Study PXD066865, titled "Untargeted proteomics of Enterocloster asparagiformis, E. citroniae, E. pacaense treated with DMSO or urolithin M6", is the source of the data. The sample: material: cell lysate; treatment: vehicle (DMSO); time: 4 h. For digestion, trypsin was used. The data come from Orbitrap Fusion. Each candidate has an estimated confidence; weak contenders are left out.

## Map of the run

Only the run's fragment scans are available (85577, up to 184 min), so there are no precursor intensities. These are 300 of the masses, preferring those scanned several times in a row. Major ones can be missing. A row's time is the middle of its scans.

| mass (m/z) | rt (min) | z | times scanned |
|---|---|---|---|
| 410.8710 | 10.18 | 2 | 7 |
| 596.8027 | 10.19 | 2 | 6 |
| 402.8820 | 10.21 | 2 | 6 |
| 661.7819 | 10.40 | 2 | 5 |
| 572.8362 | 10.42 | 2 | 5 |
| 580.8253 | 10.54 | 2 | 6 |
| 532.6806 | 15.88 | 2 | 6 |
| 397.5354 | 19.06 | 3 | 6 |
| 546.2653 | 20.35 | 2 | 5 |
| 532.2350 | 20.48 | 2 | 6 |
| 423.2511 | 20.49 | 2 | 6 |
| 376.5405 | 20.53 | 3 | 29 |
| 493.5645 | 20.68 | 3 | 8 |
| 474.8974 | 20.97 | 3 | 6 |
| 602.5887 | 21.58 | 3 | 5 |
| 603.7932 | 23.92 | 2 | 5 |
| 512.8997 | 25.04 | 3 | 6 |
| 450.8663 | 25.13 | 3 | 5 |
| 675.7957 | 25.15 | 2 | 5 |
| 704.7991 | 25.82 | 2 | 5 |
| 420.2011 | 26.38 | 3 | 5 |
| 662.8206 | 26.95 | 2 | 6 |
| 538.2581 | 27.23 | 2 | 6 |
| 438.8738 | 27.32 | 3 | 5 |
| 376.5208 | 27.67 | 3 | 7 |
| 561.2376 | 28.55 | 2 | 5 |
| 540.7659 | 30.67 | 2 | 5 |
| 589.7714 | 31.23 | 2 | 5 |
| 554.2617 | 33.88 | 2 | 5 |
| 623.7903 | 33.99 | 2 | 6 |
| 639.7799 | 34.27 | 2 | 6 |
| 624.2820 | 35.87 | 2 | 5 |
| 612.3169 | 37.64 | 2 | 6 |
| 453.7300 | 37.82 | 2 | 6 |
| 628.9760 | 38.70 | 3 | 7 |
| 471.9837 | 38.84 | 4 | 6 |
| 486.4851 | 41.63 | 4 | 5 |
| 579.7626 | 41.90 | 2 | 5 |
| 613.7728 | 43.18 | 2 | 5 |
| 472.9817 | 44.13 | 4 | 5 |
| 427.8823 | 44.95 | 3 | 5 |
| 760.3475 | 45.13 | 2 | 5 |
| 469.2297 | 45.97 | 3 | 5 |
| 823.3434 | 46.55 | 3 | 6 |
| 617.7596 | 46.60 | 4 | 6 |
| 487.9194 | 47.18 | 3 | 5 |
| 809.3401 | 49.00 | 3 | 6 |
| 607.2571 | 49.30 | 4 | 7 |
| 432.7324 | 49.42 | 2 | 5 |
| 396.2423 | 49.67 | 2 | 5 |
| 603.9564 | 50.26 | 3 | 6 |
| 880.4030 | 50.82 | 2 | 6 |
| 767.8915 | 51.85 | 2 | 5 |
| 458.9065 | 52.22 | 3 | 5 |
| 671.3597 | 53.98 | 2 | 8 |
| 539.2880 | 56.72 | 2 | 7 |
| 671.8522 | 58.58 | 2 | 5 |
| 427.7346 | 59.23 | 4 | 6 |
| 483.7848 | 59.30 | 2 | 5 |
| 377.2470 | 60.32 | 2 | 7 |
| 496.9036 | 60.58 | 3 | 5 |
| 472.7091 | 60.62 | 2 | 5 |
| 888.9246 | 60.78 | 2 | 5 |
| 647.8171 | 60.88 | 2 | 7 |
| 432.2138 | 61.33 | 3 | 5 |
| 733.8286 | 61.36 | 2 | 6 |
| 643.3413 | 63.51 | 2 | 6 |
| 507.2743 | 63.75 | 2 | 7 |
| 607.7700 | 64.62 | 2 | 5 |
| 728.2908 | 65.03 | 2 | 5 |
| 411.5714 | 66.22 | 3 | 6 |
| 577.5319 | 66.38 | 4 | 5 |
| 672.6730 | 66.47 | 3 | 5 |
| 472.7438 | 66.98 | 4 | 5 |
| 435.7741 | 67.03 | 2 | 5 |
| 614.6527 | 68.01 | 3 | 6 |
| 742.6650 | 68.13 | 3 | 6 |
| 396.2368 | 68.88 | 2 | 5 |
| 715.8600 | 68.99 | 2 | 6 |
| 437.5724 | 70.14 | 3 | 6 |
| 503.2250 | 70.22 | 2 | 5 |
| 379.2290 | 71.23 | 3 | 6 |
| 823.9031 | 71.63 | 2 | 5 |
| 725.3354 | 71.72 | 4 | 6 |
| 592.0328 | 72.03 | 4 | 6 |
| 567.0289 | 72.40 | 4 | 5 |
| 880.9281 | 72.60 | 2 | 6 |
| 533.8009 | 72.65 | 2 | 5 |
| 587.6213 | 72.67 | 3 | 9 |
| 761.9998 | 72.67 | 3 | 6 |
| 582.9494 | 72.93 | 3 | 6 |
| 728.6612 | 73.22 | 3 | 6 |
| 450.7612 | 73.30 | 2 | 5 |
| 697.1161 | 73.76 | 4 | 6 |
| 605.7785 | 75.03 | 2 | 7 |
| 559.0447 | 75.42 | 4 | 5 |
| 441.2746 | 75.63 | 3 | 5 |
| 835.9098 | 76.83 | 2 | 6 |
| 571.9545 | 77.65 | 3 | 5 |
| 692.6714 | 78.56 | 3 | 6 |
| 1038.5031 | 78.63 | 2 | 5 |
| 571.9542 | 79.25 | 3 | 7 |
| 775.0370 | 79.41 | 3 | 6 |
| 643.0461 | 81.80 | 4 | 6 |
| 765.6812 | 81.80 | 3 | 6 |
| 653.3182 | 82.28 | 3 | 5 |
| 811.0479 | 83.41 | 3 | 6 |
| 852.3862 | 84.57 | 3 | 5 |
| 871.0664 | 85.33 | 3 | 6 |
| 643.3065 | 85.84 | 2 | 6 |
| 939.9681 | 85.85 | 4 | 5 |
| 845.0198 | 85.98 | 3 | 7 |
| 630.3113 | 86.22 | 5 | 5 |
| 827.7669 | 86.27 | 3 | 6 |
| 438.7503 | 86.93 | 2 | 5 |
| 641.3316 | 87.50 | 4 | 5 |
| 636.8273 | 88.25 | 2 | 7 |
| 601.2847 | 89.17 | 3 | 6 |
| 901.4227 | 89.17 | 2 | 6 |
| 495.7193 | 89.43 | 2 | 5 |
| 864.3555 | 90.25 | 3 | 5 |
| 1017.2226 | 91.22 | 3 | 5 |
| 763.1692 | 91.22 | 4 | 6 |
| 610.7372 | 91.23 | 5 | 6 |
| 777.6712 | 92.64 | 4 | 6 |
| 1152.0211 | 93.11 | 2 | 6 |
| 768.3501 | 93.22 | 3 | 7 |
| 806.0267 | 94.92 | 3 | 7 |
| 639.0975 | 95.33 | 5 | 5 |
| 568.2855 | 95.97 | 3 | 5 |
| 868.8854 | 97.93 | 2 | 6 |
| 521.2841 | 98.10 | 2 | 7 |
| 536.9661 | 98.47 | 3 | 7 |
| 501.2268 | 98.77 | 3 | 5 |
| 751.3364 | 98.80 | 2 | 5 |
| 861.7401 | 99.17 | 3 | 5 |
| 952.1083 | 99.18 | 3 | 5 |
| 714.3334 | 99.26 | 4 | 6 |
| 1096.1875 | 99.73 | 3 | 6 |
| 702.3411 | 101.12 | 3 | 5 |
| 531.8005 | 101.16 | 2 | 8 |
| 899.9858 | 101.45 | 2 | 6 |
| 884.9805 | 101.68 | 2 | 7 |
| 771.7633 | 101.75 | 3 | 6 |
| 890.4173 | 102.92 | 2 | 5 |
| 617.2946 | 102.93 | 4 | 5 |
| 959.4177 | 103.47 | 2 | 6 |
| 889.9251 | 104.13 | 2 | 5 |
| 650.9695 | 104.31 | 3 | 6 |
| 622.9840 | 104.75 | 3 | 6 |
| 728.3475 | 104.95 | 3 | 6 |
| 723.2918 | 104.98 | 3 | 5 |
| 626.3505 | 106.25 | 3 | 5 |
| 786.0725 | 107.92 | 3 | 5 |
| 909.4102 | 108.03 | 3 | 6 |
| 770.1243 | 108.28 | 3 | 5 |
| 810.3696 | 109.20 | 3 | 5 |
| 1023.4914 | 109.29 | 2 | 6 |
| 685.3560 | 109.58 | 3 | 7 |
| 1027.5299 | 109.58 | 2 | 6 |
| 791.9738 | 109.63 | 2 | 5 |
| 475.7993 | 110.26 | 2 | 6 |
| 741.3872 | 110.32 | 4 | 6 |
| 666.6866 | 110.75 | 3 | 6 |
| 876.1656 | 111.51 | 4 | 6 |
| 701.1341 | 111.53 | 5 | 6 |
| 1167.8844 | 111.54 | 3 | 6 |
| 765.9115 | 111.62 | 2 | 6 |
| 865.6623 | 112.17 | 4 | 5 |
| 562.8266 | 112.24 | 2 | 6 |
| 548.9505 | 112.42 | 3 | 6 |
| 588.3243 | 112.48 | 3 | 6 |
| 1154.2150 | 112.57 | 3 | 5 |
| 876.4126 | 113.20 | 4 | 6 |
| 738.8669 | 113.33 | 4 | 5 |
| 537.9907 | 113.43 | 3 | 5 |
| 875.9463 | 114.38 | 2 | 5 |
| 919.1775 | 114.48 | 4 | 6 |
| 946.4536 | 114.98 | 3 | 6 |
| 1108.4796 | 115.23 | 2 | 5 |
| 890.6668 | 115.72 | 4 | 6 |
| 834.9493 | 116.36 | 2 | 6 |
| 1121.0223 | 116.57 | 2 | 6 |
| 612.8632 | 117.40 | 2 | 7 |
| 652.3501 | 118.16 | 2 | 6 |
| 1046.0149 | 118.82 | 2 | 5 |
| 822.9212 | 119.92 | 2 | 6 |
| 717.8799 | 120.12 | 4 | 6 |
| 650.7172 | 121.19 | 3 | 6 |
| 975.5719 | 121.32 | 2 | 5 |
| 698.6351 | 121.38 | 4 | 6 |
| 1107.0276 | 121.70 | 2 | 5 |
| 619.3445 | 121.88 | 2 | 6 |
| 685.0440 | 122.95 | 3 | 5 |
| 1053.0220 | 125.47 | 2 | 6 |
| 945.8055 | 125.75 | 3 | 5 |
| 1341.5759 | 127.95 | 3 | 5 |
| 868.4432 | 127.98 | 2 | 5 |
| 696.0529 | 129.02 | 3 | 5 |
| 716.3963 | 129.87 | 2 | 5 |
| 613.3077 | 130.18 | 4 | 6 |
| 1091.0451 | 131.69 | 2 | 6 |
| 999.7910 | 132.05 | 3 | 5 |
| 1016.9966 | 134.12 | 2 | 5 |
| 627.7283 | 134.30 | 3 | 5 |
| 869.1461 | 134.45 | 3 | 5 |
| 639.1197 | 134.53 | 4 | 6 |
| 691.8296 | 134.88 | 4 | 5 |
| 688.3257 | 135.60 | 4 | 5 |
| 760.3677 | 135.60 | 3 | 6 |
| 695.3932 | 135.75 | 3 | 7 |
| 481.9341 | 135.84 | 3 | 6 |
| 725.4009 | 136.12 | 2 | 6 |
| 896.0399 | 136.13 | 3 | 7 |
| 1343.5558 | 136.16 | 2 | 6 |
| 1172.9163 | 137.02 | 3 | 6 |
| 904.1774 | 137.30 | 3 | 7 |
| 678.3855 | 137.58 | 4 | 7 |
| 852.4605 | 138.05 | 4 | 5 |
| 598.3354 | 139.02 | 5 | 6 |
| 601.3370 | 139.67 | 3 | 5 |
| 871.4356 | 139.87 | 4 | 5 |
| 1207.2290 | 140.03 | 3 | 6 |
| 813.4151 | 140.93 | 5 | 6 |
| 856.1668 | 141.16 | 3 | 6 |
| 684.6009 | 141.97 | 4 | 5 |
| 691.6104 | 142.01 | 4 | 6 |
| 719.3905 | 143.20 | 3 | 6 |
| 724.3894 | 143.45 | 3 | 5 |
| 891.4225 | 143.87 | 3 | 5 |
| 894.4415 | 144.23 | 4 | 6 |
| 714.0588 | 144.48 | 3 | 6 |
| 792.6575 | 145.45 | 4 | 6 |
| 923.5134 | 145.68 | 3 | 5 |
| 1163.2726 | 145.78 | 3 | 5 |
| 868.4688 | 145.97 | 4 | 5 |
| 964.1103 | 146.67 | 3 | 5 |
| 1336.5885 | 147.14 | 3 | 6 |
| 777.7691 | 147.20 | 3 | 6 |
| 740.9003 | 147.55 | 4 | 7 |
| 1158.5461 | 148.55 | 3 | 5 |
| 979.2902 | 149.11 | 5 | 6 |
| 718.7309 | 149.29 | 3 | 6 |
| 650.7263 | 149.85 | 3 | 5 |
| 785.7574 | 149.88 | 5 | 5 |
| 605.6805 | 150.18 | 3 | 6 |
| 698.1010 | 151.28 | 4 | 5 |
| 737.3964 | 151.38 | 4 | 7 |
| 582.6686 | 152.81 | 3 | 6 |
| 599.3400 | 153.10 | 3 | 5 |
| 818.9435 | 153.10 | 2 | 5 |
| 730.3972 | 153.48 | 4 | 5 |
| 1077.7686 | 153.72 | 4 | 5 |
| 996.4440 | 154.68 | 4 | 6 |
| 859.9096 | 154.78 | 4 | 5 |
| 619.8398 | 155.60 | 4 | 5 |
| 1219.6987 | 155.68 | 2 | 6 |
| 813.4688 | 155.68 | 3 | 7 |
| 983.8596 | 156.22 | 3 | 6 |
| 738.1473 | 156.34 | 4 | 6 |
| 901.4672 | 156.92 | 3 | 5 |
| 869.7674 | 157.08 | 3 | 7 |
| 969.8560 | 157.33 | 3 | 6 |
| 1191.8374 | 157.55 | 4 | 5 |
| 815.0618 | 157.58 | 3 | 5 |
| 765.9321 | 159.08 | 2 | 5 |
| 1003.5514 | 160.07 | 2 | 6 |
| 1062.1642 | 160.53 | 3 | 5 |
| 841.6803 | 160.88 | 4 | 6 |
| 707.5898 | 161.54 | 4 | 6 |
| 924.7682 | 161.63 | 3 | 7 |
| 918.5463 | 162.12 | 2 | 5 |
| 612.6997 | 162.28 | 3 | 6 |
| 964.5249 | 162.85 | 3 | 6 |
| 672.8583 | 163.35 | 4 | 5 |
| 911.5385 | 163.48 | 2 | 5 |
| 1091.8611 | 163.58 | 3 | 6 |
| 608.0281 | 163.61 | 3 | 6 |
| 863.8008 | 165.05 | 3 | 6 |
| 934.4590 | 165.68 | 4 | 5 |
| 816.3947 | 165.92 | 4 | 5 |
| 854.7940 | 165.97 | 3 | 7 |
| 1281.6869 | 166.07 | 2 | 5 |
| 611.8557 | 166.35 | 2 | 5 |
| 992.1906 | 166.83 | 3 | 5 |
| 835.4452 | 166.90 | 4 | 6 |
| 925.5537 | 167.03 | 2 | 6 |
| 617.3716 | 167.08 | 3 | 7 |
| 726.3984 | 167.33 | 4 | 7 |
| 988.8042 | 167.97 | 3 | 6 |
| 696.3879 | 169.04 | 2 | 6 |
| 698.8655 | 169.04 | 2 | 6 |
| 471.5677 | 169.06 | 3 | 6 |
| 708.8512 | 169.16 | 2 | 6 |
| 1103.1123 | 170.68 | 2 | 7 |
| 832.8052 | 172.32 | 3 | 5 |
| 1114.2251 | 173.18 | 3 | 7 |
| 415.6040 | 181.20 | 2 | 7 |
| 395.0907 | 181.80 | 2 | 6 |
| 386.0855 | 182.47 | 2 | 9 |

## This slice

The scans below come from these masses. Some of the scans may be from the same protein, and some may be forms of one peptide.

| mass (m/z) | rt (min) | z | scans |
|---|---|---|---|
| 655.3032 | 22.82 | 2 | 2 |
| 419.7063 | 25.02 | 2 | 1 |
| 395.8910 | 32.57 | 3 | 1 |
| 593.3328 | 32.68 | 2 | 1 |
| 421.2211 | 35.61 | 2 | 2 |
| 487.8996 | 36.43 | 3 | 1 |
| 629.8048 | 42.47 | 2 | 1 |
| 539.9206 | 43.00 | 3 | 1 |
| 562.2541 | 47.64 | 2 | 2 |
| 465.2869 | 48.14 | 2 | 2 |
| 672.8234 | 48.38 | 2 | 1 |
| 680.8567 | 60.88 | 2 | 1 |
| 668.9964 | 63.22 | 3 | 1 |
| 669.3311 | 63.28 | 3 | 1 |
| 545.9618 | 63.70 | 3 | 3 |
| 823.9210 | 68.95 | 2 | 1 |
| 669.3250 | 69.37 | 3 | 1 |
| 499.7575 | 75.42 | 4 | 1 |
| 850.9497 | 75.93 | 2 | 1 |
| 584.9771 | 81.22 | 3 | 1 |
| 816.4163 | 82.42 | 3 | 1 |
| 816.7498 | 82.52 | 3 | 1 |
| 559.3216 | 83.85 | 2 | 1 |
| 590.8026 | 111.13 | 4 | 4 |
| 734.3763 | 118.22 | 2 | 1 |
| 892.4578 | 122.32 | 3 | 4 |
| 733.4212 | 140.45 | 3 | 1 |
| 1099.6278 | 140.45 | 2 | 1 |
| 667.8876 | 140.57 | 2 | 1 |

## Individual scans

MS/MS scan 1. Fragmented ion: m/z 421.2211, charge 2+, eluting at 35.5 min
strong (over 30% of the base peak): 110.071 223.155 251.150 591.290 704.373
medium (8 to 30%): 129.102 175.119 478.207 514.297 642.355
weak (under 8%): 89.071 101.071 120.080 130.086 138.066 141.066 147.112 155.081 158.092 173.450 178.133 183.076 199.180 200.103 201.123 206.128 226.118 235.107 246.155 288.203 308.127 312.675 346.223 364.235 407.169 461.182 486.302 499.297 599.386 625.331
Matched peaks: 175.12 is y1 +R, 246.16 is y2 +A, 407.17 is y3 +C[+58.0055], 478.21 is y4 +A, 591.29 is y5 +I, 704.37 is y6 +I, 251.15 is b2 +HI, 364.24 is b3 +I, 158.09 is y1-17, 461.18 is y4-17, 346.22 is b3-18, 223.16 is a2, 110.07 is immonium H
Proposed peptide: HIIAC[+58.0055]AR (probable, 90%)
Protein: Phosphoenolpyruvate-protein phosphotransferase (ptsP, A0ABV1DEZ5, Enterocloster hominis)

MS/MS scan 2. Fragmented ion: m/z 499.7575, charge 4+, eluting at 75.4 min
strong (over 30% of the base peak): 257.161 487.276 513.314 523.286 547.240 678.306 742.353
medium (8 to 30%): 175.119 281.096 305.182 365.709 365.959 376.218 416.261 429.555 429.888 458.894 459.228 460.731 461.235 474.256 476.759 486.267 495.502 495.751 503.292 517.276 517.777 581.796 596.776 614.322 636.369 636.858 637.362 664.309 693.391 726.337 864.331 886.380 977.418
Matched peaks: 175.12 is y1 +R, 416.26 is y3 +QL, 513.31 is y4 +P, 257.16 is y4^2+, 487.28 is y11^3+, 547.24 is b8^2+, 596.78 is b9^2+ +V, 678.31 is b10^2+ +Y, 742.35 is b11^2+ +K, 281.10 is a2, 495.50 is prec-17^4+, 517.28 is YKPQ internal, 495.75 is prec-17^4+ 13C
Proposed peptide: FC[+58.0055]LDRREDVYKPQLR (probable, 90%)
Protein: Phosphoenolpyruvate-protein phosphotransferase (ptsP, A0ABV1DEZ5, Enterocloster hominis)

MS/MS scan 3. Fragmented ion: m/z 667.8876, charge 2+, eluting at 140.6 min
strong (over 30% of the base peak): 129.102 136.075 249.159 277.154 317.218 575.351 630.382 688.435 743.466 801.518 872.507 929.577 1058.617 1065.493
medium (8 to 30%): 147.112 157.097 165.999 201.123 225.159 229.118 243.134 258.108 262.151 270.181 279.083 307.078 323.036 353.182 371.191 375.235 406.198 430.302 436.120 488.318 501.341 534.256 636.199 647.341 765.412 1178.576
Matched peaks: 262.15 is y2 +SR, 375.24 is y3 +L, 488.32 is y4 +I, 575.35 is y5 +S, 688.44 is y6 +I, 801.52 is y7 +I, 929.58 is y8 +Q, 1058.62 is y9 +E, 277.15 is b2 +YL, 406.20 is b3 +E, 534.26 is b4 +Q, 647.34 is b5 +I, 249.16 is a2, 201.12 is IS internal, 243.13 is LE internal, 258.11 is EQ internal, 353.18 is LEQ-18 internal, 371.19 is LEQ internal, 136.08 is immonium Y
Proposed peptide: YLEQIISILSR (confident, 99%)
Protein: Rrf2 family protein (ABID13_002545, A0A3E2VDK3, Enterocloster citroniae)

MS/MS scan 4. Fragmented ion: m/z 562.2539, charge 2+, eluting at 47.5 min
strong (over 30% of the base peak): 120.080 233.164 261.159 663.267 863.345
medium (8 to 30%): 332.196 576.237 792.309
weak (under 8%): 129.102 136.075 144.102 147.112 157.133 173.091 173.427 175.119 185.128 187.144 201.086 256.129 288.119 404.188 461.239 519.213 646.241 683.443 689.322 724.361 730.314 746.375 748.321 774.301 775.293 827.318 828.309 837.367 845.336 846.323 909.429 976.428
Matched peaks: 404.19 is y3 +RND, 519.21 is y4 +D, 576.24 is y5 +G, 663.27 is y6 +S, 792.31 is y7 +E, 863.35 is y8 +A, 976.43 is y9 +L, 261.16 is b2 +FL, 332.20 is b3 +A, 461.24 is b4 +E, 646.24 is y6-17, 774.30 is y7-18, 845.34 is y8-18, 846.32 is y8-17, 233.16 is a2, 157.13 is LA-28 internal, 173.09 is AE-28 internal, 185.13 is LA internal, 201.09 is AE internal, 288.12 is AES internal, 120.08 is immonium F
Proposed peptide: FLAESGDRND (confident, 99%)
Protein: ATP synthase subunit b (atpF, A0A3E2VHK8, Enterocloster citroniae)

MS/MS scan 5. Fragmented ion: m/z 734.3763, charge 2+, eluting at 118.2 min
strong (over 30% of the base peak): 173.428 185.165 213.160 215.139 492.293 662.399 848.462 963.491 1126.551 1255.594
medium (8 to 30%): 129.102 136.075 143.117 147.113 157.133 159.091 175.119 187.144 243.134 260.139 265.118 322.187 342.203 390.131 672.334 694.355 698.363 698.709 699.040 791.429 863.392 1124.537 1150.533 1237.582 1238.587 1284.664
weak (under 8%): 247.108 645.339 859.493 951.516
Matched peaks: 175.12 is y1 +R, 322.19 is y2 +F, 492.29 is y4 +GL, 662.40 is y6 +GI, 848.46 is y8 +GE, 963.49 is y9 +D, 1126.55 is y10 +Y, 1255.59 is y11 +E, 213.16 is b2 +VL, 342.20 is b3 +E, 1237.58 is y11-18, 185.17 is a2, 215.14 is LE-28 internal, 243.13 is LE internal, 136.08 is immonium Y, 1238.59 is y11-18 13C
Proposed peptide: VLEYDGEGIGLFR (confident, 99%)
Protein: Phosphoenolpyruvate-protein phosphotransferase (ptsP, A0ABV1DEZ5, Enterocloster hominis)

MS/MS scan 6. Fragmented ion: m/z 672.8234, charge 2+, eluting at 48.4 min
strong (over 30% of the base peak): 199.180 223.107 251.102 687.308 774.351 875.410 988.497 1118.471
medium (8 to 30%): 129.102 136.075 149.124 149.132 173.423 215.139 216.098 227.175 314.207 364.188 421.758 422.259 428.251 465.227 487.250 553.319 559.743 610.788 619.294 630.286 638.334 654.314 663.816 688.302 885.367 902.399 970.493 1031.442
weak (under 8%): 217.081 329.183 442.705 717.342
Matched peaks: 630.29 is y5, 687.31 is y6 +G, 774.35 is y7 +S, 902.40 is y8 +Q, 1031.44 is y9 +E, 1118.47 is y10 +S, 559.74 is y10^2+, 227.18 is b2 +LL, 314.21 is b3 +S, 885.37 is y8-17, 442.71 is y8-18^2+, 199.18 is a2, 663.82 is prec-18^2+, 216.10 is QS internal, 217.08 is SE internal
Proposed peptide: LLSEQSGPENDR (confident, 99%)
Protein: ATP synthase subunit b (atpF, A0A3E2VHK8, Enterocloster citroniae)

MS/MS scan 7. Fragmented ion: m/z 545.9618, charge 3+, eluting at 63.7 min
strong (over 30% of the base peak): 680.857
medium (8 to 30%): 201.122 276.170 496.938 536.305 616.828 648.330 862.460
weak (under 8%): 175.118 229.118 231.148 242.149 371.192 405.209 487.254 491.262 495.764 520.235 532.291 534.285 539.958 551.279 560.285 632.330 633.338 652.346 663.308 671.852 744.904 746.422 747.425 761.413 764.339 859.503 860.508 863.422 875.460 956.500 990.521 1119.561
Matched peaks: 175.12 is y1 +R, 405.21 is y3 +TE, 520.24 is y4 +D, 648.33 is y5 +K, 761.41 is y6 +I, 862.46 is y7 +T, 990.52 is y8 +Q, 495.76 is y8^2+, 1119.56 is y9 +E, 560.29 is y9^2+, 616.83 is y10^2+ +L, 652.35 is y11^2+ +A, 680.86 is y12^2+ +G, 744.90 is y13^2+ +K, 496.94 is y13^3+, 276.17 is b2 +FK, 875.46 is b8, 487.25 is y8-17^2+, 551.28 is y9-18^2+, 671.85 is y12-18^2+, 539.96 is prec-18^3+, 242.15 is GAL internal, 371.19 is LEQ internal
Proposed peptide: FKGALEQTIKDTER (confident, 99%)
Protein: Phosphoenolpyruvate-protein phosphotransferase (ptsP, A0ABV1DEZ5, Enterocloster hominis)

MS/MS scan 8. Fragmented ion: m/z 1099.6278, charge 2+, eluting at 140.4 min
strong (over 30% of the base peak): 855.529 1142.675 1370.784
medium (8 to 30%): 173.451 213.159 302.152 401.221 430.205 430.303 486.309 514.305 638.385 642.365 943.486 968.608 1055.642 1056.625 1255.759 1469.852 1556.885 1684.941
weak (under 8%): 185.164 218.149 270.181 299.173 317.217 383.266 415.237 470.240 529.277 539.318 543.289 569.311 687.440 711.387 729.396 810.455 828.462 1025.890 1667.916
Matched peaks: 218.15 is y2 +AK, 317.22 is y3 +V, 430.30 is y4 +L, 687.44 is y7 +GSI, 855.53 is y9 +PA, 968.61 is y10 +L, 1055.64 is y11 +S, 1142.68 is y12 +S, 1255.76 is y13 +I, 1370.78 is y14 +D, 1469.85 is y15 +V, 1556.89 is y16 +S, 1684.94 is y17 +Q, 213.16 is b2 +VL, 401.22 is b4 +MG, 514.31 is b5 +I, 642.37 is b6 +Q, 729.40 is b7 +S, 828.46 is b8 +V, 943.49 is b9 +D, 1667.92 is y17-17, 711.39 is b7-18, 810.46 is b8-18, 185.16 is a2, 486.31 is a5, 299.17 is GIQ internal, 302.15 is LMG internal, 415.24 is LMGI internal, 539.32 is PAGSIL internal
Proposed peptide: VLMGIQSVDISSLPAGSILVAK (confident, 99%)
Protein: Phosphoenolpyruvate-protein phosphotransferase (ptsP, A0ABV1DEZ5, Enterocloster hominis)

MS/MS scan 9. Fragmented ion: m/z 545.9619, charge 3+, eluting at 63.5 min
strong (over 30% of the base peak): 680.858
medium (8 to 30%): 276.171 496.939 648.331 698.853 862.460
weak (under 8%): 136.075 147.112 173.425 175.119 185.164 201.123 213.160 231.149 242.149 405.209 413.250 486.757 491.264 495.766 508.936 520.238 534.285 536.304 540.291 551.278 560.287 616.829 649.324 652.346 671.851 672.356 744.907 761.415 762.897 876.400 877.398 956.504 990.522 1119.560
The same precursor as scan 7 and at about the same time. The peaks in common include scan 7's y8^2+, y9, y9^2+, y10^2+, y11^2+, y12^2+, y13^2+ and y13^3+.
Matched peaks: 175.12 is y1 +R, 405.21 is y3 +TE, 520.24 is y4 +D, 648.33 is y5 +K, 761.42 is y6 +I, 862.46 is y7 +T, 990.52 is y8 +Q, 495.77 is y8^2+, 1119.56 is y9 +E, 560.29 is y9^2+, 616.83 is y10^2+ +L, 652.35 is y11^2+ +A, 680.86 is y12^2+ +G, 744.91 is y13^2+ +K, 496.94 is y13^3+, 276.17 is b2 +FK, 486.76 is y8-18^2+, 551.28 is y9-18^2+, 671.85 is y12-18^2+, 540.29 is prec-17^3+, 242.15 is GAL internal, 672.36 is y12-18^2+ 13C
Proposed peptide: FKGALEQTIKDTER (confident, 99%)
Protein: Phosphoenolpyruvate-protein phosphotransferase (ptsP, A0ABV1DEZ5, Enterocloster hominis)

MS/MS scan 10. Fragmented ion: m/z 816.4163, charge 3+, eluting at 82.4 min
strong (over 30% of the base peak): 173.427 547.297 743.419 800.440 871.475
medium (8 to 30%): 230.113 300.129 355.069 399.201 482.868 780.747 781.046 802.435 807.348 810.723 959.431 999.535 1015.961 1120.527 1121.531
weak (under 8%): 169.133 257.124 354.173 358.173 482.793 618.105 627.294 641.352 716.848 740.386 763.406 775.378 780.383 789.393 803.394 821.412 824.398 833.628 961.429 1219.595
Matched peaks: 547.30 is y5, 743.42 is y7 +PV, 800.44 is y8 +G, 871.48 is y9 +A, 999.54 is y10 +Q, 300.13 is b3 +GNQ, 399.20 is b4 +V, 1120.53 is b10, 1219.60 is b11 +V, 824.40 is b15^2+, 230.11 is TQ internal, 257.12 is QQ internal, 358.17 is TQQ internal, 1121.53 is b10 13C
Proposed peptide: GNQVYVKDDTVTQQAGPVPAGFR (probable, 90%)
Protein: Efflux RND transporter periplasmic adaptor subunit (ABID13_001201, A0A3E2VG86, Enterocloster citroniae)

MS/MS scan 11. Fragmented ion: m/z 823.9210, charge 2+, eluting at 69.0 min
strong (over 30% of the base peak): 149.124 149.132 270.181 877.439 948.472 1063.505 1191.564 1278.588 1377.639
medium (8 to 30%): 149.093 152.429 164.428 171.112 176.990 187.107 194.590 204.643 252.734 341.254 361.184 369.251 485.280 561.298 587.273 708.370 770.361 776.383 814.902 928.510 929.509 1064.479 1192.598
Matched peaks: 361.18 is y3 +GER, 561.30 is y5 +SI, 776.38 is y7 +SQ, 877.44 is y8 +T, 948.47 is y9 +A, 1063.51 is y10 +D, 1191.56 is y11 +Q, 1278.59 is y12 +S, 1377.64 is y13 +V, 171.11 is b2 +IG, 270.18 is b3 +V, 369.25 is b4 +V, 587.27 is y11-18^2+, 341.25 is a4, 814.90 is prec-18^2+, 187.11 is VS internal
Proposed peptide: IGVVSQDATSQSIGER (confident, 99%)
Protein: Substrate-binding domain-containing protein (GPL26_25420, A0AA41K7D0, Enterocloster citroniae)

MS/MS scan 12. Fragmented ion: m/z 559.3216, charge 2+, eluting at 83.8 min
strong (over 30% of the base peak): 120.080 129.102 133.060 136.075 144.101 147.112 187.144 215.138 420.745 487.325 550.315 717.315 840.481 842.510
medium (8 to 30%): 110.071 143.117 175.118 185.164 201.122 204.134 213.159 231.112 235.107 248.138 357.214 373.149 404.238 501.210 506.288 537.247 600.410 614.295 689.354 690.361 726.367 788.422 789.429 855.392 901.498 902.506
Matched peaks: 147.11 is y1 +K, 487.33 is y4 +LQV, 600.41 is y5 +I, 842.51 is y7 +NQ, 129.10 is y1-18, 357.21 is y3-17, 373.15 is b3-17, 501.21 is b4-17, 614.30 is b5-17, 248.14 is a2, 550.32 is prec-18^2+, 120.08 is immonium F
Proposed peptide: QFNQILQVK (probable, 90%)
Protein: DNA polymerase III subunit delta (holA, A0A3E2VDP4, Enterocloster citroniae)

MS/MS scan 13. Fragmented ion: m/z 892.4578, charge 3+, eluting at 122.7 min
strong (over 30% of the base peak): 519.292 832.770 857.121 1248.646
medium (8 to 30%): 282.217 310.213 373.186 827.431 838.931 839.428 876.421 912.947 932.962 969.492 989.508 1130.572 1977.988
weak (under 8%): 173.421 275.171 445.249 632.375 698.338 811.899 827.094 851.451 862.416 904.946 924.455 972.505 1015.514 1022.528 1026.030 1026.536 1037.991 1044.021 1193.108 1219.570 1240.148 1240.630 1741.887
Matched peaks: none
Proposed peptide: unassigned

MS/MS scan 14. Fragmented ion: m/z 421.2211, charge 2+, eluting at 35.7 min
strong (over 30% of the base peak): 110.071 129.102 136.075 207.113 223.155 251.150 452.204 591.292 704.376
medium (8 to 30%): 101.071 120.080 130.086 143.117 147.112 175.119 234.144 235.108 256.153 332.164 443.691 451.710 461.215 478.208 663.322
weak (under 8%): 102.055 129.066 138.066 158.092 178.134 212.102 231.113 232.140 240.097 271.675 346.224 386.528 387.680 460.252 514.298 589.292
The same precursor as scan 1 and at about the same time. The peaks in common include that scan's b2, y1, y4, y5 and y6.
Matched peaks: 175.12 is y1 +R, 478.21 is y4 +AC[+58.0055]A, 591.29 is y5 +I, 704.38 is y6 +I, 251.15 is b2 +HI, 158.09 is y1-17, 346.22 is b3-18, 223.16 is a2, 110.07 is immonium H
Proposed peptide: HIIAC[+58.0055]AR (probable, 90%)
Protein: Phosphoenolpyruvate-protein phosphotransferase (ptsP, A0ABV1DEZ5, Enterocloster hominis)

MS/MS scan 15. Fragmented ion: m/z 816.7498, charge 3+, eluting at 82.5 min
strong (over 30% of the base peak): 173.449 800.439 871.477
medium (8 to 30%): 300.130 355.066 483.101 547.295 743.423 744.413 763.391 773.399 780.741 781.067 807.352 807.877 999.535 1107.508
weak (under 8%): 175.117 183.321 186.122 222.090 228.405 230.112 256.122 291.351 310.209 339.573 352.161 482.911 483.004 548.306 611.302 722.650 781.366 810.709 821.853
Matched peaks: 175.12 is y1 +R, 547.30 is y5, 743.42 is y7 +PV, 800.44 is y8 +G, 871.48 is y9 +A, 999.54 is y10 +Q, 300.13 is b3 +GNQ, 763.39 is y15-18^2+
Proposed peptide: GNQVYVKDDTVTQQAGPVPAGFR selected as M+1 (probable, 90%)
Protein: Efflux RND transporter periplasmic adaptor subunit (ABID13_001201, A0A3E2VG86, Enterocloster citroniae)

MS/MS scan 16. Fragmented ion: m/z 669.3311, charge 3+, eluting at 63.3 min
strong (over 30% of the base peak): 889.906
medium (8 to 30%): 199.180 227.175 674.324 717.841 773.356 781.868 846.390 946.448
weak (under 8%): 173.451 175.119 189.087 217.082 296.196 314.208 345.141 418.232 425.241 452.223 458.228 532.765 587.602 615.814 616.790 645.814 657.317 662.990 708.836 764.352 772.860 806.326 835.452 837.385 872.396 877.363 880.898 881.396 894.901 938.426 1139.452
Matched peaks: 175.12 is y1 +R, 452.22 is y3 +YN, 835.45 is y6 +RNL, 418.23 is y6^2+, 532.77 is y8^2+ +ND, 645.81 is y10^2+ +PE, 674.32 is y11^2+ +G, 717.84 is y12^2+ +S, 781.87 is y13^2+ +Q, 846.39 is y14^2+ +E, 889.91 is y15^2+ +S, 946.45 is y16^2+ +L, 227.18 is b2 +LL, 314.21 is b3 +S, 708.84 is y12-18^2+, 772.86 is y13-18^2+, 773.36 is y13-17^2+, 837.39 is y14-18^2+, 880.90 is y15-18^2+, 881.40 is y15-17^2+, 296.20 is b3-18, 425.24 is b4-18, 199.18 is a2, 662.99 is prec-18^3+, 189.09 is SE-28 internal, 217.08 is SE internal, 345.14 is SEQ internal
Proposed peptide: LLSEQSGPENDRNLYNR selected as M+1 (confident, 99%)
Protein: ATP synthase subunit b (atpF, A0A3E2VHK8, Enterocloster citroniae)

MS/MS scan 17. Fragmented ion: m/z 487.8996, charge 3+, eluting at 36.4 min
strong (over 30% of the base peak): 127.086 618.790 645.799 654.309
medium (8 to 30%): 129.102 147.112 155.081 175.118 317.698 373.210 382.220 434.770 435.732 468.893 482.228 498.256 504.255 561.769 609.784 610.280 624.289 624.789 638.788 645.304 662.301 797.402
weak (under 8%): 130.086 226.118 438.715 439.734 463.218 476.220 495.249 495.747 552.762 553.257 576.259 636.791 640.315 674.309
Matched peaks: 175.12 is y1 +R, 317.70 is y4^2+ +FRR, 382.22 is y5^2+ +E, 439.73 is y6^2+ +D, 504.26 is y7^2+ +E, 561.77 is y8^2+ +D, 618.79 is y9^2+ +N, 654.31 is y10^2+ +A, 468.89 is y11^3+ +P, 155.08 is b2 +GP, 226.12 is b3 +A, 495.25 is y7-18^2+, 552.76 is y8-18^2+, 553.26 is y8-17^2+, 609.78 is y9-18^2+, 610.28 is y9-17^2+, 645.30 is y10-18^2+, 645.80 is y10-17^2+, 127.09 is a2, 482.23 is prec-17^3+, 495.75 is y7-18^2+ 13C
Proposed peptide: GPANDEDEFRRR (confident, 99%)
Protein: MarR family transcriptional regulator (GPL26_21485, A0AA41FIX2, Enterocloster citroniae)

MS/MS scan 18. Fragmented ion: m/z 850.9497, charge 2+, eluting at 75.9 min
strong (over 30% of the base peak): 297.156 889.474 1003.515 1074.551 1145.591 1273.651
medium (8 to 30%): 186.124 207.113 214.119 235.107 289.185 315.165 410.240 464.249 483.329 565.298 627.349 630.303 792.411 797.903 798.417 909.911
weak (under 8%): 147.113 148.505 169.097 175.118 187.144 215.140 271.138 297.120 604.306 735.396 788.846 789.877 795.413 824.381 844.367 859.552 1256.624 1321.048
Matched peaks: 175.12 is y1 +R, 464.25 is y4 +TST, 565.30 is y5 +T, 735.40 is y7 +GL, 792.41 is y8 +G, 889.47 is y9 +P, 1003.52 is y10 +N, 1074.55 is y11 +A, 1145.59 is y12 +A, 1273.65 is y13 +Q, 214.12 is b2 +NV, 315.17 is b3 +T, 627.35 is b6 +IQA, 1256.62 is y13-17, 297.16 is b3-18, 410.24 is b4-18, 795.41 is b8-17, 186.12 is a2, 187.14 is TI-28 internal, 215.14 is TI internal, 271.14 is QAA internal
Proposed peptide: NVTIQAANPGGLTTSTR (confident, 99%)
Protein: Efflux RND transporter periplasmic adaptor subunit (ABID13_001201, A0A3E2VG86, Enterocloster citroniae)

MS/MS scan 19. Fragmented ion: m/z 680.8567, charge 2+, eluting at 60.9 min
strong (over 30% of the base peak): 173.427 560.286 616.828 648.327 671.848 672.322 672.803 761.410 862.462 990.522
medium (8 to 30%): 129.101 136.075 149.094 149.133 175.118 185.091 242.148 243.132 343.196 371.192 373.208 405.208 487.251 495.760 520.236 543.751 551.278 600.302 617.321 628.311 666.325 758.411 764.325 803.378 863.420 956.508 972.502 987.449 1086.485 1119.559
Against scan 7, this peptide measures about 275.16 Da lighter. The peaks in common include scan 7's y5, y6, y7, y8, y8^2+, y9, y9^2+ and y10^2+. Moved by the same mass: scan 7's b8 to 600.30 (b6 here).
Matched peaks: 175.12 is y1 +R, 405.21 is y3 +TE, 520.24 is y4 +D, 648.33 is y5 +K, 761.41 is y6 +I, 862.46 is y7 +T, 990.52 is y8 +Q, 495.76 is y8^2+, 1119.56 is y9 +E, 560.29 is y9^2+, 616.83 is y10^2+ +L, 242.15 is b3 +GAL, 371.19 is b4 +E, 600.30 is b6 +QT, 956.51 is b9 +IKD, 972.50 is y8-18, 487.25 is y8-17^2+, 551.28 is y9-18^2+, 343.20 is a4, 671.85 is prec-18^2+, 243.13 is LE internal
Proposed peptide: GALEQTIKDTER (confident, 99%)
Protein: Phosphoenolpyruvate-protein phosphotransferase (ptsP, A0ABV1DEZ5, Enterocloster hominis)

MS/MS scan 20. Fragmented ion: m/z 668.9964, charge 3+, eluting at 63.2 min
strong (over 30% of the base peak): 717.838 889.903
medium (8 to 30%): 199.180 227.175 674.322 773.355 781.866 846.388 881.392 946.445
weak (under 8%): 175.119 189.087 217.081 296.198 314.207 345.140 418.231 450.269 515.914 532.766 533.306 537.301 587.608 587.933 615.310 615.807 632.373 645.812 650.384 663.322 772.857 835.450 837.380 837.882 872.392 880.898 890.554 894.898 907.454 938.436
Against scan 6, this peptide measures about 660.34 Da heavier. Recurring here: that scan's b2 and b3. Moved by the same mass, divided by the ion's charge: scan 6's y10^2+ to 889.90 (y15^2+ here).
Matched peaks: 175.12 is y1 +R, 835.45 is y6, 418.23 is y6^2+, 532.77 is y8^2+ +ND, 645.81 is y10^2+ +PE, 674.32 is y11^2+ +G, 717.84 is y12^2+ +S, 781.87 is y13^2+ +Q, 846.39 is y14^2+ +E, 889.90 is y15^2+ +S, 946.45 is y16^2+ +L, 227.18 is b2 +LL, 314.21 is b3 +S, 772.86 is y13-18^2+, 773.36 is y13-17^2+, 837.38 is y14-18^2+, 837.88 is y14-17^2+, 880.90 is y15-18^2+, 881.39 is y15-17^2+, 296.20 is b3-18, 199.18 is a2, 663.32 is prec-17^3+, 189.09 is SE-28 internal, 217.08 is SE internal, 345.14 is SEQ internal
Proposed peptide: LLSEQSGPENDRNLYNR (confident, 99%)
Protein: ATP synthase subunit b (atpF, A0A3E2VHK8, Enterocloster citroniae)

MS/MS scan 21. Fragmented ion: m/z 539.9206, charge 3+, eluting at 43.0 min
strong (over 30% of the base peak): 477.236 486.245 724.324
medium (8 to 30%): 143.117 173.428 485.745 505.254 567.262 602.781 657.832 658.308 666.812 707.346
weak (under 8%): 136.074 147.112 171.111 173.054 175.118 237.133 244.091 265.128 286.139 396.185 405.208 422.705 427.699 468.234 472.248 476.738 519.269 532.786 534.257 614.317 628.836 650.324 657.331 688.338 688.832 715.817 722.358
Matched peaks: 175.12 is y1 +R, 405.21 is y3 +TE, 396.19 is y6^2+ +DRD, 567.26 is y10^2+, 602.78 is y11^2+ +A, 666.81 is y12^2+ +Q, 724.32 is y13^2+ +D, 171.11 is b2 +AV, 286.14 is b3 +D, 715.82 is y13-17^2+, 143.12 is a2, 244.09 is DQ internal
Proposed peptide: AVDQAGGLDDRDTER (confident, 99%)
Protein: MarR family transcriptional regulator (GPL26_21485, A0AA41FIX2, Enterocloster citroniae)

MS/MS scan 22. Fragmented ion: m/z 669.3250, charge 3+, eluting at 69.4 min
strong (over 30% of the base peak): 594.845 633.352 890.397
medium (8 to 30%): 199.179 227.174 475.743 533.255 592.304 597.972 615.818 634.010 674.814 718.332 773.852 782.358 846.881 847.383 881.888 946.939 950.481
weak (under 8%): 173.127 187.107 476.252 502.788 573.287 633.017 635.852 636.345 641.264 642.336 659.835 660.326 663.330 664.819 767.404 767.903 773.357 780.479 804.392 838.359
Against scan 20, the neutral mass is about 0.99 Da heavier. Shared peaks include that scan's b2. Moved by the same mass, divided by the ion's charge: that scan's y8^2+ to 533.26, y11^2+ to 674.81, y12^2+ to 718.33, y13^2+ to 782.36, y14^2+ to 846.88.
Matched peaks: 950.48 is y7, 475.74 is y7^2+, 533.26 is y8^2+ +N(deam), 674.81 is y11^2+ +GPE, 718.33 is y12^2+ +S, 782.36 is y13^2+ +Q, 846.88 is y14^2+ +E, 890.40 is y15^2+ +S, 946.94 is y16^2+ +L, 227.17 is b2 +LL, 773.36 is y13-18^2+, 773.85 is y13-17^2+, 881.89 is y15-17^2+, 199.18 is a2, 847.38 is y14^2+ 13C
Proposed peptide: LLSEQSGPEN(deam)DRNLYNR (confident, 98%)
Protein: ATP synthase subunit b (atpF, A0A3E2VHK8, Enterocloster citroniae)

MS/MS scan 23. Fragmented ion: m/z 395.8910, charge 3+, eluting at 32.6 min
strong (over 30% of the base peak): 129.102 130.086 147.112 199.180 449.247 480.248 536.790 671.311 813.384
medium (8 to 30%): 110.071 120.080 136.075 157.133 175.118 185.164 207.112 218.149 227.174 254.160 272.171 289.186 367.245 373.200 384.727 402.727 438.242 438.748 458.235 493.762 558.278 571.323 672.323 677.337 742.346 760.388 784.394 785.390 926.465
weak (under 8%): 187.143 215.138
Matched peaks: 147.11 is y1 +K, 218.15 is y2 +A, 289.19 is y3 +A, 760.39 is y7, 480.25 is y9^2+ +AQ, 536.79 is y10^2+ +I, 227.17 is b2 +II, 449.25 is b8^2+, 129.10 is y1-18, 130.09 is y1-17, 672.32 is y6-17, 199.18 is a2
Proposed peptide: IIAQAREDAAK (confident, 99%)
Protein: ATP synthase subunit b (atpF, A0A3E2VHK8, Enterocloster citroniae)

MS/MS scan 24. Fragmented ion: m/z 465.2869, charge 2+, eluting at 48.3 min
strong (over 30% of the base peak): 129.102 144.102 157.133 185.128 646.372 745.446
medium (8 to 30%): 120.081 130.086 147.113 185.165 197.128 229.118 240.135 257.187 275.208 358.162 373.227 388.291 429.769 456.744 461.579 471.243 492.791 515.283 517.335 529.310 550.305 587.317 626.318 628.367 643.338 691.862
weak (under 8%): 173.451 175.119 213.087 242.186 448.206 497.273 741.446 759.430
Matched peaks: 147.11 is y1 +K, 275.21 is y2 +K, 388.29 is y3 +L, 517.34 is y4 +E, 646.37 is y5 +E, 745.45 is y6 +V, 373.23 is y6^2+, 429.77 is y7^2+ +L, 185.13 is b2 +AL, 129.10 is y1-18, 130.09 is y1-17, 628.37 is y5-18, 157.13 is a2, 229.12 is VE internal, 242.19 is LK internal, 358.16 is VEE internal, 471.24 is LVEE internal
Proposed peptide: ALVEELKK (confident, 99%)
Protein: Phosphoenolpyruvate-protein phosphotransferase (ptsP, A0ABV1DEZ5, Enterocloster hominis)

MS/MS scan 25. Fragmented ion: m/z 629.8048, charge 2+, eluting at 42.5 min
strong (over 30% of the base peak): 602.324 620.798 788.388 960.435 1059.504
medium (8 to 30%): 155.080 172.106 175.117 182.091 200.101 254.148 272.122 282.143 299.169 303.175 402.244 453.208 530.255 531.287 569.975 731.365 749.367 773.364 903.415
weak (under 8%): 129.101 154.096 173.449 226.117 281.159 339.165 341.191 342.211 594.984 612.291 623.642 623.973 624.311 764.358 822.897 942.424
Matched peaks: 175.12 is y1 +R, 303.18 is y2 +Q, 402.24 is y3 +V, 531.29 is y4 +E, 602.32 is y5 +A, 731.37 is y6 +E, 788.39 is y7 +G, 903.42 is y8 +D, 960.44 is y9 +G, 1059.50 is y10 +V, 530.26 is y10^2+, 200.10 is b2 +QA, 299.17 is b3 +V, 942.42 is y9-18, 182.09 is b2-18, 281.16 is b3-18, 282.14 is b3-17, 339.17 is b4-17, 453.21 is b5-18, 172.11 is a2, 620.80 is prec-18^2+, 272.12 is VGD internal
Proposed peptide: QAVGDGEAEVQR (confident, 99%)
Protein: Phosphoenolpyruvate-protein phosphotransferase (ptsP, A0ABV1DEZ5, Enterocloster hominis)

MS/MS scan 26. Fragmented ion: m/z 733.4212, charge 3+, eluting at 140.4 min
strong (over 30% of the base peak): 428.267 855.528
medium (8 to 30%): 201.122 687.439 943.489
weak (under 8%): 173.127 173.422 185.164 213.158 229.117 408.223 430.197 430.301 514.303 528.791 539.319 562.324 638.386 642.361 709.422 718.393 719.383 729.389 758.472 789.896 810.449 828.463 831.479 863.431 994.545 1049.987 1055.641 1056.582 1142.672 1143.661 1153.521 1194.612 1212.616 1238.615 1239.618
The same neutral mass as scan 8, at another charge and at about the same time. Recurring here: that scan's b7, b8, b9, y4, y7, y9, y11 and y12.
Matched peaks: 430.30 is y4, 687.44 is y7 +GSI, 758.47 is y8 +A, 855.53 is y9 +P, 428.27 is y9^2+, 1055.64 is y11 +SL, 1142.67 is y12 +S, 213.16 is b2 +VL, 514.30 is b5 +MGI, 642.36 is b6 +Q, 729.39 is b7 +S, 828.46 is b8 +V, 943.49 is b9 +D, 1056.58 is b10 +I, 201.12 is y2-17, 810.45 is b8-18, 1212.62 is b12-18, 185.16 is a2, 229.12 is DI internal, 539.32 is PAGSIL internal
Proposed peptide: VLMGIQSVDISSLPAGSILVAK (confident, 99%)
Protein: Phosphoenolpyruvate-protein phosphotransferase (ptsP, A0ABV1DEZ5, Enterocloster hominis)

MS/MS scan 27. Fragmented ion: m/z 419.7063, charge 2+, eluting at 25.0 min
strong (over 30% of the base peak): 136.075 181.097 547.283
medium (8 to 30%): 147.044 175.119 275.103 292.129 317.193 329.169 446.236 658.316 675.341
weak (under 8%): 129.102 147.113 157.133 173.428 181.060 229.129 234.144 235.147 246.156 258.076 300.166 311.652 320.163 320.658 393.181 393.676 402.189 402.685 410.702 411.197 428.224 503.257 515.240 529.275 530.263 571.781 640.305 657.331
Matched peaks: 175.12 is y1 +R, 246.16 is y2 +A, 317.19 is y3 +A, 446.24 is y4 +E, 547.28 is y5 +T, 675.34 is y6 +Q, 292.13 is b2 +YQ, 393.18 is b3 +T, 229.13 is y2-17, 300.17 is y3-17, 428.22 is y4-18, 529.28 is y5-18, 657.33 is y6-18, 658.32 is y6-17, 329.17 is y6-18^2+, 275.10 is b2-17, 410.70 is prec-18^2+, 411.20 is prec-17^2+, 136.08 is immonium Y
Proposed peptide: YQTEAAR (confident, 99%)
Protein: MarR family transcriptional regulator (GPL26_21485, A0AA41FIX2, Enterocloster citroniae)

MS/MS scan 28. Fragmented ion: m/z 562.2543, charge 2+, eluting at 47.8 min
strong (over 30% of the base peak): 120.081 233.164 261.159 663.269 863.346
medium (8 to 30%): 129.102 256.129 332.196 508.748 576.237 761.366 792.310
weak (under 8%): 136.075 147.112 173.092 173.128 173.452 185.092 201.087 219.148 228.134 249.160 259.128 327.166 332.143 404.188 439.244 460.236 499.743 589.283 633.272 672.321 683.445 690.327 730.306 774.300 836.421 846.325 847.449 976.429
Same precursor as scan 4 and at about the same time. Recurring here: that scan's b2, b3, y3, y5, y6, y7, y8 and y9.
Matched peaks: 404.19 is y3 +RND, 576.24 is y5 +GD, 663.27 is y6 +S, 792.31 is y7 +E, 863.35 is y8 +A, 976.43 is y9 +L, 261.16 is b2 +FL, 332.20 is b3 +A, 774.30 is y7-18, 846.33 is y8-17, 233.16 is a2, 173.09 is AE-28 internal, 201.09 is AE internal, 120.08 is immonium F
Proposed peptide: FLAESGDRND (confident, 99%)
Protein: ATP synthase subunit b (atpF, A0A3E2VHK8, Enterocloster citroniae)

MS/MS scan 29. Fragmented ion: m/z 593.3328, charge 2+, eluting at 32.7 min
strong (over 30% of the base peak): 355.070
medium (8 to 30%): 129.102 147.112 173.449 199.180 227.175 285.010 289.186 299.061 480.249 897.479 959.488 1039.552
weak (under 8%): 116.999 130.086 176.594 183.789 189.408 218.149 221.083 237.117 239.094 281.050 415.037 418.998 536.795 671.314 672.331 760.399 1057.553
Same neutral mass as scan 23, in a different charge state and at about the same time. Recurring here: scan 23's b2, y1, y2, y3, y7, y9^2+ and y10^2+.
Matched peaks: 147.11 is y1 +K, 218.15 is y2 +A, 289.19 is y3 +A, 760.40 is y7, 959.49 is y9 +AQ, 480.25 is y9^2+, 536.80 is y10^2+ +I, 227.18 is b2 +II, 897.48 is b8, 1039.55 is b10 +AA, 129.10 is y1-18, 130.09 is y1-17, 672.33 is y6-17, 199.18 is a2
Proposed peptide: IIAQAREDAAK (confident, 99%)
Protein: ATP synthase subunit b (atpF, A0A3E2VHK8, Enterocloster citroniae)

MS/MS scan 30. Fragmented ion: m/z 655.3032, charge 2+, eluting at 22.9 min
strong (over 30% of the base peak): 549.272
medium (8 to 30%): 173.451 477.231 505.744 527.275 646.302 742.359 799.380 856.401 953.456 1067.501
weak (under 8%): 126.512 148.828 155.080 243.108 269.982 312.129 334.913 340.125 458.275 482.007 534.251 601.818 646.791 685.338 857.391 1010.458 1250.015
Matched peaks: 685.34 is y8, 742.36 is y9 +G, 799.38 is y10 +G, 856.40 is y11 +G, 953.46 is y12 +P, 477.23 is y12^2+, 505.74 is y13^2+ +G, 1067.50 is y14 +G, 534.25 is y14^2+, 243.11 is b3 +GGQ, 340.13 is b5-17, 646.30 is prec-18^2+, 646.79 is prec-17^2+
Proposed peptide: GGQGGPGGGGGQGGGPR (probable, 90%)
Protein: Efflux RND transporter periplasmic adaptor subunit (ABID13_001201, A0A3E2VG86, Enterocloster citroniae)

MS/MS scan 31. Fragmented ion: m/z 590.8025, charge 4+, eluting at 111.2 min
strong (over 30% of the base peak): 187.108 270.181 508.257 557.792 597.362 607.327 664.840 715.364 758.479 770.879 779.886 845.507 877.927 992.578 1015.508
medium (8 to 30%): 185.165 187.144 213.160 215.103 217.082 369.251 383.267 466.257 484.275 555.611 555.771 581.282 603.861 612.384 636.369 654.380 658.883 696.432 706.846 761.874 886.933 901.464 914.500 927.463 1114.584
Matched peaks: none
Proposed peptide: no reliable match

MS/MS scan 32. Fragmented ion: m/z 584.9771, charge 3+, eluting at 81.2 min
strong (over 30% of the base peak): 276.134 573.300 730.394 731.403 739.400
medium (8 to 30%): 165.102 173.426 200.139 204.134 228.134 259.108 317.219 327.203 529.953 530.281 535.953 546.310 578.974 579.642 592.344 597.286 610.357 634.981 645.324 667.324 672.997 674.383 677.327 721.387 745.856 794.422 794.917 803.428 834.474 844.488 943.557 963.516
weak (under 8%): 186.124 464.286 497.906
Matched peaks: 204.13 is y2 +GK, 317.22 is y3 +I, 464.29 is y4 +F, 592.34 is y5 +Q, 721.39 is y6 +E, 834.47 is y7 +L, 963.52 is y8 +E, 546.31 is y9^2+ +K, 610.36 is y10^2+ +K, 739.40 is y12^2+ +EE, 803.43 is y13^2+ +Q, 535.95 is y13^3+, 276.13 is b2 +FQ, 645.32 is b10^2+, 186.12 is y2-18, 730.39 is y12-18^2+, 794.42 is y13-18^2+, 259.11 is b2-17, 578.97 is prec-18^3+
Proposed peptide: FQEEKKELEQFIGK (confident, 99%)
Protein: Phosphoenolpyruvate-protein phosphotransferase (ptsP, A0ABV1DEZ5, Enterocloster hominis)
Likely interfering peptide: LNVIGPTTSIR, 2+, precursor 585.85. Ions: 228.13 is b2, 327.20 is b3, 674.38 is y6, 731.40 is y7, 844.49 is y8, 943.56 is y9

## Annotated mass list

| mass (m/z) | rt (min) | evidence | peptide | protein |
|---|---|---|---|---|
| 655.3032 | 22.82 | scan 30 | GGQGGPGGGGGQGGGPR | Efflux RND transporter periplasmic adaptor subunit (A0A3E2VG86) |
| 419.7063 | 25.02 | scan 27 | YQTEAAR | MarR family transcriptional regulator (A0AA41FIX2) |
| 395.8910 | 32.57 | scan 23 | IIAQAREDAAK | atpF |
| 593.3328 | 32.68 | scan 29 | IIAQAREDAAK | atpF |
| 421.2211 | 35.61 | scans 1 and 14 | HIIAC[+58.0055]AR | ptsP |
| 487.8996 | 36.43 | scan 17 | GPANDEDEFRRR | MarR family transcriptional regulator (A0AA41FIX2) |
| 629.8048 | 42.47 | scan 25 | QAVGDGEAEVQR | ptsP |
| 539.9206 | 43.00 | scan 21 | AVDQAGGLDDRDTER | MarR family transcriptional regulator (A0AA41FIX2) |
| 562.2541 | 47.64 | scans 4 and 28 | FLAESGDRND | atpF |
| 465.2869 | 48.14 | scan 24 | ALVEELKK | ptsP |
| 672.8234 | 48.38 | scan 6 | LLSEQSGPENDR | atpF |
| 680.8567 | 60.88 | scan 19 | GALEQTIKDTER | ptsP |
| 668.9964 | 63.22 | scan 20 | LLSEQSGPENDRNLYNR | atpF |
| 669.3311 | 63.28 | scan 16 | LLSEQSGPENDRNLYNR selected as M+1 | atpF |
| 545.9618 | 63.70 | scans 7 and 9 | FKGALEQTIKDTER | ptsP |
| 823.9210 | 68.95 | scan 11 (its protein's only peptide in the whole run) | IGVVSQDATSQSIGER | Substrate-binding domain-containing protein (A0AA41K7D0) (rests on one peptide) |
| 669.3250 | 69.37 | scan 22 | LLSEQSGPEN(deam)DRNLYNR | atpF |
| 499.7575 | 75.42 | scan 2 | FC[+58.0055]LDRREDVYKPQLR | ptsP |
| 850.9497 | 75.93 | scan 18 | NVTIQAANPGGLTTSTR | Efflux RND transporter periplasmic adaptor subunit (A0A3E2VG86) |
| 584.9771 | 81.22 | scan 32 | FQEEKKELEQFIGK | ptsP |
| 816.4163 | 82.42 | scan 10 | GNQVYVKDDTVTQQAGPVPAGFR | Efflux RND transporter periplasmic adaptor subunit (A0A3E2VG86) |
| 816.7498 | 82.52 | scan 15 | GNQVYVKDDTVTQQAGPVPAGFR selected as M+1 | Efflux RND transporter periplasmic adaptor subunit (A0A3E2VG86) |
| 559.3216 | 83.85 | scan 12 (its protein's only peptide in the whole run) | QFNQILQVK | holA (rests on one peptide) |
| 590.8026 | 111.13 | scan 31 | no label | - |
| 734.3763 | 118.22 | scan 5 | VLEYDGEGIGLFR | ptsP |
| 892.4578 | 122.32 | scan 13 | no label | - |
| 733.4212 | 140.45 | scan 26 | VLMGIQSVDISSLPAGSILVAK | ptsP |
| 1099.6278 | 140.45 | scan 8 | VLMGIQSVDISSLPAGSILVAK | ptsP |
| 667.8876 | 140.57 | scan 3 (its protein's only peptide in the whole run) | YLEQIISILSR | Rrf2 family protein (A0A3E2VDK3) (rests on one peptide) |

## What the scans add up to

- Scans 1, 2, 5, 7, 8, 9, 14, 19, 24, 25, 26 and 32: 9 peptides of Phosphoenolpyruvate-protein phosphotransferase (ptsP, A0ABV1DEZ5, Enterocloster hominis). These scans cover residues 29-54, 138-159, 244-257, 282-294, 360-374, 403-410 and 486-492 of its 573 residues.
- Scans 4, 6, 16, 20, 22, 23, 28 and 29: 4 peptides of ATP synthase subunit b (atpF, A0A3E2VHK8, Enterocloster citroniae). These scans cover residues 92-102 and 137-163 of its 163 residues.
- Scans 10, 15, 18 and 30: 3 peptides of Efflux RND transporter periplasmic adaptor subunit (ABID13_001201, A0A3E2VG86, Enterocloster citroniae). These scans cover residues 252-268, 495-517 and 574-590 of its 590 residues.
- Scans 17, 21 and 27: 3 peptides of MarR family transcriptional regulator (GPL26_21485, A0AA41FIX2, Enterocloster citroniae). These scans cover residues 67-73, 150-164 and 267-278 of its 283 residues.